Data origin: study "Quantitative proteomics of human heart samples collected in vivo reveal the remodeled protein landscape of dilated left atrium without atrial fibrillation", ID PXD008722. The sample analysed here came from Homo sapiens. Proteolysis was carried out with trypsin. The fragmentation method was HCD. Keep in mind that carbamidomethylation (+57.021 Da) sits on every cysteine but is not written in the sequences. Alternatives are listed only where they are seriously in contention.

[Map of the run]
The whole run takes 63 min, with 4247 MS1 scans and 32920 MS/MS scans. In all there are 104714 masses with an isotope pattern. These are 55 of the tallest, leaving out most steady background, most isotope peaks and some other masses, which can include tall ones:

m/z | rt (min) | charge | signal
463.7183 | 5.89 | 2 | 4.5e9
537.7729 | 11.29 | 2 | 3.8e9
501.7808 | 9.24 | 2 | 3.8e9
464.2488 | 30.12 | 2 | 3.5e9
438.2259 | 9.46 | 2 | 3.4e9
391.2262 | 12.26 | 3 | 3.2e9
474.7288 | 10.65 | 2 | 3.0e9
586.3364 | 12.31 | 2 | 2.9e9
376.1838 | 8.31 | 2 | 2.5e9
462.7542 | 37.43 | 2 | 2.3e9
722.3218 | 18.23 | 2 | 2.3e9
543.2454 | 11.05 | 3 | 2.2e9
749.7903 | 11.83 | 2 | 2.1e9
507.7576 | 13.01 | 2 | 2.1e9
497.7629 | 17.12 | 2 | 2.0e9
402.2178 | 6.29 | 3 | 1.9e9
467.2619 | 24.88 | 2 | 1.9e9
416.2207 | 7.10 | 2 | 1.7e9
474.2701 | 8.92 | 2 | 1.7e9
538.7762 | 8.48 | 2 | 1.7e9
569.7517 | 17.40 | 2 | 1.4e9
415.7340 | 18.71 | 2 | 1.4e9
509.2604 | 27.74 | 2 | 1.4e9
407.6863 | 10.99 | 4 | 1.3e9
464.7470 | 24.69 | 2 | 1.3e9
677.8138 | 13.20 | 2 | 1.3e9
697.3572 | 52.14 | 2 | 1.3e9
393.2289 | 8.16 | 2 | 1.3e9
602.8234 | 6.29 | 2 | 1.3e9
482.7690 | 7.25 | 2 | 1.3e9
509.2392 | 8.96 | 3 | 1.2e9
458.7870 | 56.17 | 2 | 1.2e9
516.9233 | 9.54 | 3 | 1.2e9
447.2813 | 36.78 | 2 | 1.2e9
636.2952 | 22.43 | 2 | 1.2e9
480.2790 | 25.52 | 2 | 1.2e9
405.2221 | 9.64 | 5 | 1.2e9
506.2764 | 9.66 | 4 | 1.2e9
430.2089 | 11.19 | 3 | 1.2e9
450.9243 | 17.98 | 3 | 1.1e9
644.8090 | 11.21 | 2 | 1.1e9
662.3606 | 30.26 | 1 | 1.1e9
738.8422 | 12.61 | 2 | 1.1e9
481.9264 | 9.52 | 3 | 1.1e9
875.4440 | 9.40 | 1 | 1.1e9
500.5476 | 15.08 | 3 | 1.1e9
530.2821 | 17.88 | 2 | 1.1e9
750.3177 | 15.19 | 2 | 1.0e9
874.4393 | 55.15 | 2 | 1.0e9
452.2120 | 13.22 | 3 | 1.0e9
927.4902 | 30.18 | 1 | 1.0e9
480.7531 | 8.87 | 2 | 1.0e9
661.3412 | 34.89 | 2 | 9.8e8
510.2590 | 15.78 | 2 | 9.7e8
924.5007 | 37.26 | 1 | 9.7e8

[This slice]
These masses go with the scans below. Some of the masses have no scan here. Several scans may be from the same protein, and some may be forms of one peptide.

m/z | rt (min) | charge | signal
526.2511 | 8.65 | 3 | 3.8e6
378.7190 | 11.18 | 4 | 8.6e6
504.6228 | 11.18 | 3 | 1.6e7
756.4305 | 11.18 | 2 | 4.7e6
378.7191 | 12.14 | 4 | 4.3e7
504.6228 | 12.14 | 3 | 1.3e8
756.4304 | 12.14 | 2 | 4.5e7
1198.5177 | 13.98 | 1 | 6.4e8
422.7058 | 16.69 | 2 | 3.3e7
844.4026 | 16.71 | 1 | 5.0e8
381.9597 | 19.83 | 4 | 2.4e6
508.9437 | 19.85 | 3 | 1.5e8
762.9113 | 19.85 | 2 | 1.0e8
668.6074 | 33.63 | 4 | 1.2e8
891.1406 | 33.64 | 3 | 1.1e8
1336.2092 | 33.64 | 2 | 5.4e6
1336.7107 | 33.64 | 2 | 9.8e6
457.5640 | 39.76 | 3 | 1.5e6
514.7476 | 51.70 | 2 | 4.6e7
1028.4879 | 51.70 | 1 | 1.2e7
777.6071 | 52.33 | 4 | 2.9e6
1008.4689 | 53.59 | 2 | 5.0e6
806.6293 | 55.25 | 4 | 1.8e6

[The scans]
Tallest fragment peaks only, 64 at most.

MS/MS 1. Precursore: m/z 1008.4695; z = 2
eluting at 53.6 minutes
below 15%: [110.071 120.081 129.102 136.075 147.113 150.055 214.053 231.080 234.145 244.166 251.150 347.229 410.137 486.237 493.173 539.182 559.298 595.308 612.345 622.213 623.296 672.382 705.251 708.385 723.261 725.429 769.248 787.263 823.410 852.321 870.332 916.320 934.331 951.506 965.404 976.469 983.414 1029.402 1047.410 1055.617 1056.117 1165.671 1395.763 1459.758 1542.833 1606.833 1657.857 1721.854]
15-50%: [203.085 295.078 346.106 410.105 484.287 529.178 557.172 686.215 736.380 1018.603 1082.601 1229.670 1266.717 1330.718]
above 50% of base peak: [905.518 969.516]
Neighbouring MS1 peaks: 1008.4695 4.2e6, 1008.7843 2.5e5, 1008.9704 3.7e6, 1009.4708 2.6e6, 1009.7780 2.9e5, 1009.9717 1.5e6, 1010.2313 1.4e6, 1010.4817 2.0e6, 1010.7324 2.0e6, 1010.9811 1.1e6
Putative peptide: M(+31.99)MDFETFLPM(+15.99)LQHISK, probability 0.60; or MM(+31.99)DFETFLPM(+15.99)LQHISK, probability 0.25
The doubt is over which residue is modified.
Labelled peaks (best match):
110.071	imm H
120.081	imm F
129.102	y1-H2O
147.113	y1
234.145	y2
251.150	int HI
295.078	b2
347.229	y3
410.105	b3
484.287	y4
486.237	int PM(+15.99)LQ
529.178	a4
557.172	b4
612.345	y5
623.296	int PM(+15.99)LQH
686.215	b5
725.429	y6
736.380	int PM(+15.99)LQHI
769.248	b6-H2O
787.263	b6
905.518	y8-CH4SO
916.320	b7-H2O
934.331	b7
951.506	y8-H2O
969.516	y8
976.469	precursor-CH4SO^2
1018.603	y9-CH4SO
1029.402	b8-H2O
1047.410	b8
1082.601	y9
1165.671	y10-CH4SO
1229.670	y10
1266.717	y11-CH4SO
1330.718	y11
1395.763	y12-CH4SO
1459.758	y12
1542.833	y13-CH4SO
1606.833	y13
1657.857	y14-CH4SO
1721.854	y14

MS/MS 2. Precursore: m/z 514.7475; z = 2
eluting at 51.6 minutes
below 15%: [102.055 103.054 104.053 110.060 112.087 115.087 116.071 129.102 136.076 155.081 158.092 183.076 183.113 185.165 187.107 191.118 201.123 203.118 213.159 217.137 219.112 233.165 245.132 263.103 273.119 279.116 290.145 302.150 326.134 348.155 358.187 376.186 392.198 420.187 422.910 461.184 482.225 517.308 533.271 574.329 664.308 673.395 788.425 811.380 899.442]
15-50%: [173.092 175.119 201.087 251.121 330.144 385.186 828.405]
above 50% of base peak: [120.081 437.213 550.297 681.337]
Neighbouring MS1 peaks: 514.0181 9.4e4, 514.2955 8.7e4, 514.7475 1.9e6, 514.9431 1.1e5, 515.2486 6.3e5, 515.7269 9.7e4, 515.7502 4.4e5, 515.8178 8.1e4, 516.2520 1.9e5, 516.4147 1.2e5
Putative peptide: EAFMLFDR, probability 0.99
Labelled peaks:
102.055	a1
104.053	imm M
112.087	imm R-NH3
120.081	imm F
158.092	y1-NH3
173.092	a2
175.119	y1
183.076	b2-H2O
191.118	int AF-CO
201.087	b2
217.137	int ML-CO
219.112	int AF
245.132	int ML
251.121	int FM-CO
263.103	int FD
273.119	y2-NH3
279.116	int FM
290.145	y2
330.144	b3-H2O
348.155	b3
376.186	int LFD
392.198	int FML
420.187	y3-NH3
437.213	y3
461.184	b4-H2O
533.271	y4-NH3
550.297	y4
664.308	y5-NH3
681.337	y5
811.380	y6-NH3
828.405	y6
899.442	y7

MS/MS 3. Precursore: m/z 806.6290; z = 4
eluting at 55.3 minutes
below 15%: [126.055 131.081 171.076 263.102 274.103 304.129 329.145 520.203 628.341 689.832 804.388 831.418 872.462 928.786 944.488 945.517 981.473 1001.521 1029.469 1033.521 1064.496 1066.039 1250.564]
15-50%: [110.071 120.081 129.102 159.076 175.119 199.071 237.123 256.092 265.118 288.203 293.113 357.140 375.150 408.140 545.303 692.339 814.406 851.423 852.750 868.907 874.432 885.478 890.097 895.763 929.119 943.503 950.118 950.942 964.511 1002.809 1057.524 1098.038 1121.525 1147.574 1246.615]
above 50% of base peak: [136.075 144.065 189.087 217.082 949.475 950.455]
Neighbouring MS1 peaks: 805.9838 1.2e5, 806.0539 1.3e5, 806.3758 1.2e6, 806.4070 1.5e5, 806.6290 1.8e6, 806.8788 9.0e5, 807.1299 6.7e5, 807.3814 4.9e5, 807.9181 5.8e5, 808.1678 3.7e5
Putative peptide: DTGTYEDFVEGLRVFDKEGN(+0.98)GTVM(+15.99)GAELR via the M+1 peak, probability 0.90
Labelled peaks:
120.081	imm F
131.081	int TG-CO
136.075	imm Y
159.076	int TG
175.119	y1
189.087	a2
199.071	b2-H2O
217.082	b2
237.123	int TY-CO
256.092	b3-H2O
263.102	int DF
265.118	int TY
274.103	b3
288.203	y2
293.113	int YE
357.140	b4-H2O
375.150	b4
408.140	int YED
520.203	b5-H2O
545.303	y5
628.341	y6-CH4SO
689.832	y13^2
692.339	y6
814.406	y22^3
852.750	y23^3
885.478	y9-CH4SO
895.763	y24^3
949.475	y9
950.118	y25^3
950.455	y25^3 iso1
1001.521	y19-CH4SO^2
1002.809	y27^3
1033.521	y19^2
1057.524	y11-CH4SO
1064.496	y10
1066.039	y20-CH4SO^2
1098.038	y20^2
1121.525	y11
1147.574	y21^2
1250.564	y12

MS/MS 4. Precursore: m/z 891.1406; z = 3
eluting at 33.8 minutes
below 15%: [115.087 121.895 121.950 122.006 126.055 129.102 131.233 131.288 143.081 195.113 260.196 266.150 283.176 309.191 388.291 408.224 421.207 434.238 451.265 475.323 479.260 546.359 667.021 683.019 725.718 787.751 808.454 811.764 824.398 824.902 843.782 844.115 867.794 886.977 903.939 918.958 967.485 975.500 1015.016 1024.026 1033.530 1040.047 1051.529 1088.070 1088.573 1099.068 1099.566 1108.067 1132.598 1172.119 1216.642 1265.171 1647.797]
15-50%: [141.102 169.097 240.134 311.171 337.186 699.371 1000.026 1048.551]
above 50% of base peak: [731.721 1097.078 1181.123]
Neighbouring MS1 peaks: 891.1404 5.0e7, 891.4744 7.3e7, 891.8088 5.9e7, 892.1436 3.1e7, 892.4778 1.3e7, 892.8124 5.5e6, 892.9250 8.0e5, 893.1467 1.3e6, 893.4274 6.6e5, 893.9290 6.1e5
Putative peptide: AAPAPAPPPEPERPKEVEFDASKIK, probability 0.99
Labelled peaks:
115.087	a2
129.102	y1-H2O
141.102	int AP-CO
143.081	b2
169.097	int AP
195.113	int PP
240.134	b3
260.196	y2
266.150	int PAP
283.176	a4
311.171	b4
337.186	int APAP
388.291	y3
408.224	b5
421.207	int PPPE
434.238	int PAPAP
451.265	a6
475.323	y4
479.260	b6
546.359	y5
808.454	y7
843.782	y23^3
844.115	y23^3 iso1
886.977	y15^2
1000.026	y17^2
1040.047	y18-NH3^2
1048.551	y18^2
1088.070	y19-H2O^2
1088.573	y19-NH3^2
1097.078	y19^2
1132.598	y20^2
1172.119	y21-H2O^2
1181.123	y21^2
1216.642	y22^2
1265.171	y23^2

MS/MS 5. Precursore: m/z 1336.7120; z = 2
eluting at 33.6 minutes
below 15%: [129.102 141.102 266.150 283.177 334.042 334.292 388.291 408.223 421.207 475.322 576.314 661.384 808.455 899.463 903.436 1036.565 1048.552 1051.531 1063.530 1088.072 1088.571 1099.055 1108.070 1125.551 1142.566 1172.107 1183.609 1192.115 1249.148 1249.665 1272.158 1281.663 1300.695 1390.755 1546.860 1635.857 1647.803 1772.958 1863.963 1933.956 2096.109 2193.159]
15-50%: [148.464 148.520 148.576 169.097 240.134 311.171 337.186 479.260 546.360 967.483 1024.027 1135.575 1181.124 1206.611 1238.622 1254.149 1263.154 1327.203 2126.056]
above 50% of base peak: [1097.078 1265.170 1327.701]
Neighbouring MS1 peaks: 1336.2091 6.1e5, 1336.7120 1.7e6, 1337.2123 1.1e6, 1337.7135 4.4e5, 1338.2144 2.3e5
Putative peptide: AAPAPAPPPEPERPKEVEFDASKIK via the M+1 peak, probability 0.99
Labelled peaks:
129.102	y1-H2O
141.102	int AP-CO
169.097	int AP
240.134	b3
266.150	int PAP
283.177	a4
311.171	b4
337.186	int APAP
388.291	y3
408.223	b5
421.207	int PPPE
475.322	y4
479.260	b6
546.360	y5
576.314	b7
661.384	y6
808.455	y7
899.463	b10
1036.565	y9
1048.552	y18^2
1063.530	b20^2
1088.072	y19-H2O^2
1088.571	y19-NH3^2
1097.078	y19^2
1099.055	b21^2
1125.551	b12
1142.566	b22^2
1181.124	y21^2
1206.611	b23^2
1254.149	b24-H2O^2
1263.154	b24^2
1265.170	y23^2
1281.663	b13
1300.695	y24^2
1327.203	precursor-H2O^2
1327.701	precursor-NH3^2
1390.755	y12
1546.860	y13
1635.857	b16
1772.958	y15
1863.963	b18
2096.109	y18
2126.056	b20
2193.159	y19

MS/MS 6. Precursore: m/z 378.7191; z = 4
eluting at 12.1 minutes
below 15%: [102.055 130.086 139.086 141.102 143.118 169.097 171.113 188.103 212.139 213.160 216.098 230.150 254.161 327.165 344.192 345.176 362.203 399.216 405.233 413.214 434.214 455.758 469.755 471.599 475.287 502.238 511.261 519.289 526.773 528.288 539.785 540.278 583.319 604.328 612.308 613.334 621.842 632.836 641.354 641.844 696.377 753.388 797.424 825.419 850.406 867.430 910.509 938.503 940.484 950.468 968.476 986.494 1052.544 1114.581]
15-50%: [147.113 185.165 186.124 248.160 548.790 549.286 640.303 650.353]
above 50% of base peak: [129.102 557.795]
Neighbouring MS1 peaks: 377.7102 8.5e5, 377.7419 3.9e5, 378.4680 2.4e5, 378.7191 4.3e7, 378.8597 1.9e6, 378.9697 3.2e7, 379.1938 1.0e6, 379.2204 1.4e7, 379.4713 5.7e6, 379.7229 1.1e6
Putative peptide: VLGKPRQEELNTK, probability 0.99
Labelled peaks:
102.055	imm E
129.102	y1-H2O
130.086	y1-NH3
143.118	int LG-CO
147.113	y1
171.113	int LG
185.165	a2
186.124	int GK
188.103	int NT-CO
213.160	b2
216.098	int NT
230.150	y2-H2O
248.160	y2
254.161	int PR
344.192	y3-H2O
345.176	y3-NH3
362.203	y3
471.599	y12^3
475.287	y4
511.261	int PRQE
519.289	b9^2
548.790	y9-H2O^2
549.286	y9-NH3^2
557.795	y9^2
604.328	y5
613.334	y10-NH3^2
621.842	y10^2
640.303	int PRQEE
641.354	y11-H2O^2
641.844	y11-NH3^2
650.353	y11^2
753.388	int PRQEEL
1114.581	y9

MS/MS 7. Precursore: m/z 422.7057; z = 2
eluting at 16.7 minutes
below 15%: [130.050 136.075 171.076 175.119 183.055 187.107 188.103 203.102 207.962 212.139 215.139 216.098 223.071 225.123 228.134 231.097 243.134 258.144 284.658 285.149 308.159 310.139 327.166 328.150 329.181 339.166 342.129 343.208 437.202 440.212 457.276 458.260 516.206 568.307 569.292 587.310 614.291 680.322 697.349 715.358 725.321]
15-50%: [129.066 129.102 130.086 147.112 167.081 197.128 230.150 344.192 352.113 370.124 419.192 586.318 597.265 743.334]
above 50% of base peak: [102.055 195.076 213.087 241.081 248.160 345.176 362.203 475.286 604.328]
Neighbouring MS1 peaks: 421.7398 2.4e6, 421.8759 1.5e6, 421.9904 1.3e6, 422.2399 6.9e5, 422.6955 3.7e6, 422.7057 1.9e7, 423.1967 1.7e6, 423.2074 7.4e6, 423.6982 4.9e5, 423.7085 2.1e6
Relative to scan 6, the neutral mass is about 667.45 Da lighter. Shared peaks include that scan's y1, y2, y3, y4 and y5.
Putative peptide: (-17.03)-QEELNTK, probability 0.99
Labelled peaks:
102.055	imm E
129.102	y1-H2O
130.086	y1-NH3
147.112	y1
188.103	int NT-CO
213.087	a2
215.139	int EL-CO
216.098	int NT
223.071	b2-H2O
225.123	int EL-H2O
228.134	int LN
230.150	y2-H2O
241.081	b2
243.134	int EL
248.160	y2
329.181	int LNT
342.129	a3
344.192	y3-H2O
345.176	y3-NH3
352.113	b3-H2O
362.203	y3
370.124	b3
457.276	y4-H2O
458.260	y4-NH3
475.286	y4
586.318	y5-H2O
604.328	y5
715.358	y6-H2O

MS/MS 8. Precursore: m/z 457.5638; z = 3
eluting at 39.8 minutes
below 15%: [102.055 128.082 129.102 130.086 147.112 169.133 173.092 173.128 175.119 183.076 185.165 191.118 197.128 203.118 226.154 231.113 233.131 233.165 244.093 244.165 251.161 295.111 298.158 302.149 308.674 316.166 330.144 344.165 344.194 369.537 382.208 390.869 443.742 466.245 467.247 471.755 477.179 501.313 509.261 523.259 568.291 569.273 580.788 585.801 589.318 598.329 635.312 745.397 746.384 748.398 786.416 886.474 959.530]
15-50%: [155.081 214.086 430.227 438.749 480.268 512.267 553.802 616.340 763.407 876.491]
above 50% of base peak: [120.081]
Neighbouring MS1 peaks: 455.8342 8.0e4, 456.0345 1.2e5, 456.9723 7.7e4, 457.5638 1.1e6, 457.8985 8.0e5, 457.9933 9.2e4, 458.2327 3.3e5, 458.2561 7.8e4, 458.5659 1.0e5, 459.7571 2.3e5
Putative peptide: EAFM(+15.99)LFDRTPK, probability 0.99
Labelled peaks:
102.055	a1
120.081	imm F
129.102	y1-H2O
130.086	y1-NH3
147.112	y1
173.092	a2
183.076	b2-H2O
226.154	y2-H2O
244.165	y2
251.161	y4^2
295.111	int FM(+15.99)
308.674	y5^2
330.144	b3-H2O
382.208	y6^2
390.869	y9^3
438.749	y7^2
477.179	b4-H2O
480.268	y8-CH4SO^2
501.313	y4
512.267	y8^2
553.802	y9-CH4SO^2
585.801	y9^2
598.329	y5-H2O
616.340	y5
745.397	y6-H2O
746.384	y6-NH3
763.407	y6
876.491	y7
959.530	y8-CH4SO

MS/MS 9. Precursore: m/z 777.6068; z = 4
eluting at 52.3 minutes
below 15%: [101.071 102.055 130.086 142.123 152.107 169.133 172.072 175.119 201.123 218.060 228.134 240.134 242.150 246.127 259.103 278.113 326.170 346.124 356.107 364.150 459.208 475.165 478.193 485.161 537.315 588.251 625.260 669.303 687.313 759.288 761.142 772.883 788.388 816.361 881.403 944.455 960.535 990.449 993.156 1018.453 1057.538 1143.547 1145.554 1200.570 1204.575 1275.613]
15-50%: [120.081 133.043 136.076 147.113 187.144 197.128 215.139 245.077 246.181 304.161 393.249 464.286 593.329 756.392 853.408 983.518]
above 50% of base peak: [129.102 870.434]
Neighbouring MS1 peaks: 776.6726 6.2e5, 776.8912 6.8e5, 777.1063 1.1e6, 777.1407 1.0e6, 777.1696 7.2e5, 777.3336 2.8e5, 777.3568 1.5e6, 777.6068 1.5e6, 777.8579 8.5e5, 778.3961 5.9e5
Putative peptide: LTEDEVEKLM(+15.99)AGQEDSNGCINYEAFVK via the M+2 peak, probability 0.90; or LTEDEVEKLM(+15.99)AGQEDSN(+0.98)GCINYEAFVK via the M+1 peak, probability 0.05
The extra dalton could be deamidation or an isotope peak.
Labelled peaks (best match):
101.071	imm Q
102.055	imm E
120.081	imm F
129.102	y1-H2O
130.086	y1-NH3
133.043	imm C(cam)
136.076	imm Y
147.113	y1
172.072	int NG
187.144	a2
197.128	y3^2
215.139	b2
218.060	int GC
228.134	int IN
245.077	int ED
246.181	y2
259.103	int SNG
278.113	int NY
326.170	b3-H2O
346.124	int TED
364.150	int YEA
393.249	y3
459.208	b4
464.286	y4
475.165	int TEDE
478.193	int NYEA
588.251	b5
593.329	y5
669.303	b6-H2O
687.313	b6
756.392	y6
816.361	b7
853.408	y7-NH3
870.434	y7
944.455	b8
983.518	y8
1057.538	b9
1143.547	y9
1200.570	y10
1204.575	b10
1275.613	b11

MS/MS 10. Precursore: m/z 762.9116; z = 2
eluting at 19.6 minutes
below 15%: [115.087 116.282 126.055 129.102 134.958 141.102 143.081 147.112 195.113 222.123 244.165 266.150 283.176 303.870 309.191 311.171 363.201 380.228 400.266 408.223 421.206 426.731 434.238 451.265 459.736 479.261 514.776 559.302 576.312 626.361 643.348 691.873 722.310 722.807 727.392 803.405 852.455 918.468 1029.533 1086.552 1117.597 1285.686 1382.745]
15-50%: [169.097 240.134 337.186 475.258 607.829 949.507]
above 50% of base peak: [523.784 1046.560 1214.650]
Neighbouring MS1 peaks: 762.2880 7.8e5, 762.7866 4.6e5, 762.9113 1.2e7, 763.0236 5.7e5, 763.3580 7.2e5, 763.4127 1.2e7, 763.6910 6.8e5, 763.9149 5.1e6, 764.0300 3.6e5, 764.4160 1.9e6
Relative to scan 4, this peptide measures about 1146.59 Da lighter. The peaks in common include that scan's b2, b3, b4, b5 and b6. Moved by the same mass, divided by the ion's charge: that scan's y17^2 to 426.731 (y7^2 here), y18^2 to 475.258 (y8^2 here), y19^2 to 523.784 (y9^2 here), y20^2 to 559.302 (y10^2 here), y21^2 to 607.829 (y11^2 here).
Putative peptide: AAPAPAPPPEPERPK, probability 0.99
Labelled peaks:
115.087	a2
129.102	y1-H2O
141.102	int AP-CO
143.081	b2
147.112	y1
169.097	int AP
195.113	int PP
222.123	b3-H2O
240.134	b3
244.165	y2
266.150	int PAP
283.176	a4
311.171	b4
337.186	int APAP
363.201	int PAPP
380.228	a5
400.266	y3
408.223	b5
421.206	int PPPE
426.731	y7^2
434.238	int PAPAP
451.265	a6
475.258	y8^2
479.261	b6
514.776	y9-H2O^2
523.784	y9^2
559.302	y10^2
576.312	b7
607.829	y11^2
626.361	y5
643.348	y12^2
691.873	y13^2
727.392	y14^2
852.455	y7
949.507	y8
1029.533	y9-NH3
1046.560	y9
1117.597	y10
1214.650	y11
1285.686	y12
1382.745	y13

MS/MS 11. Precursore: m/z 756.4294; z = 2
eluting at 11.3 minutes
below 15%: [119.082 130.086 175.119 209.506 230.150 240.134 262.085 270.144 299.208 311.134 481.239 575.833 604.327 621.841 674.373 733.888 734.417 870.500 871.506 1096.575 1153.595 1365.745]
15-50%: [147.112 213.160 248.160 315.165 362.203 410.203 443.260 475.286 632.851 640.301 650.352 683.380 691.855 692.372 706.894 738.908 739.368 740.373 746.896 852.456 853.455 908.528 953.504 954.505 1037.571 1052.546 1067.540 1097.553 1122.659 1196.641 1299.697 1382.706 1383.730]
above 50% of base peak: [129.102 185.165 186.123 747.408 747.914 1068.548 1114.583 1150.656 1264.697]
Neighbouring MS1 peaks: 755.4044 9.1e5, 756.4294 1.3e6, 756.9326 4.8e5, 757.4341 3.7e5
The same neutral mass as scan 6, in a different charge state. Shared peaks include scan 6's y1, y2, y3, y4, y5, y9, y10^2 and y11^2.
Putative peptide: VLGKPRQEELNTK, probability 0.99
Labelled peaks:
129.102	y1-H2O
130.086	y1-NH3
147.112	y1
185.165	a2
213.160	b2
230.150	y2-H2O
248.160	y2
299.208	int LGK
362.203	y3
475.286	y4
575.833	b10^2
604.327	y5
621.841	y10^2
632.851	b11^2
650.352	y11^2
674.373	b12-H2O^2
683.380	b12^2
706.894	y12^2
747.914	precursor-NH3^2
908.528	b8
1037.571	b9
1096.575	y9-H2O
1097.553	y9-NH3
1114.583	y9
1122.659	a10
1150.656	b10
1264.697	b11
1299.697	y11
1365.745	b12
Another precursor seems to contribute: KGEKNTIVTSYNR/2 at m/z 755.40, with y1 175.119, b2 186.123, b3 315.165, b4 443.260, y5 640.301, y6 739.368, y7 852.456, b8 870.500, y8 953.504, y9 1067.540

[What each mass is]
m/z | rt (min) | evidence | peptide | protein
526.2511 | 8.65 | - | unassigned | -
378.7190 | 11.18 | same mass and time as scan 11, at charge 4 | VLGKPRQEELNTK | MYL3
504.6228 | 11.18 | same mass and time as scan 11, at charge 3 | VLGKPRQEELNTK | MYL3
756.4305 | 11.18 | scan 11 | VLGKPRQEELNTK | MYL3
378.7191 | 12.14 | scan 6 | VLGKPRQEELNTK | MYL3
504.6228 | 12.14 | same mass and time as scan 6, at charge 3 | VLGKPRQEELNTK | MYL3
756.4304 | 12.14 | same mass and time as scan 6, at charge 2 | VLGKPRQEELNTK | MYL3
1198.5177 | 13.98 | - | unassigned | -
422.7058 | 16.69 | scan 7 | (-17.03)-QEELNTK | MYL3
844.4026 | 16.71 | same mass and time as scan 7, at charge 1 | (-17.03)-QEELNTK | MYL3
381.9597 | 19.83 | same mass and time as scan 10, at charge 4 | AAPAPAPPPEPERPK | MYL3
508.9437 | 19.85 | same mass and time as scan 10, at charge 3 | AAPAPAPPPEPERPK | MYL3
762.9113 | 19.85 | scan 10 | AAPAPAPPPEPERPK | MYL3
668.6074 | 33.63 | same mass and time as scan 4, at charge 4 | AAPAPAPPPEPERPKEVEFDASKIK | MYL3
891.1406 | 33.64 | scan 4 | AAPAPAPPPEPERPKEVEFDASKIK | MYL3
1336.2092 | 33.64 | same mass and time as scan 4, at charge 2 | AAPAPAPPPEPERPKEVEFDASKIK | MYL3
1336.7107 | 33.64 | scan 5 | AAPAPAPPPEPERPKEVEFDASKIK via the M+1 peak | MYL3
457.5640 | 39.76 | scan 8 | EAFM(+15.99)LFDRTPK | MYL3
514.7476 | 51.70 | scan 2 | EAFMLFDR | MYL3
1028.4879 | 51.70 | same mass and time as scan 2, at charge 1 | EAFMLFDR | MYL3
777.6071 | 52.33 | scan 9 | LTEDEVEKLM(+15.99)AGQEDSNGCINYEAFVK via the M+2 peak | MYL3
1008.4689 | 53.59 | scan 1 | M(+31.99)MDFETFLPM(+15.99)LQHISK (site uncertain) | MYL3
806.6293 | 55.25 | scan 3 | DTGTYEDFVEGLRVFDKEGN(+0.98)GTVM(+15.99)GAELR via the M+1 peak | MYL3

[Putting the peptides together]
- Scans 1, 2, 3, 4, 5, 6, 7, 8, 9, 10 and 11: 9 peptides of Myosin light chain 3 (MYL3, P08590). These scans cover residues 19-43, 56-66, 95-123, 126-154 and 164-190 of its 195 residues.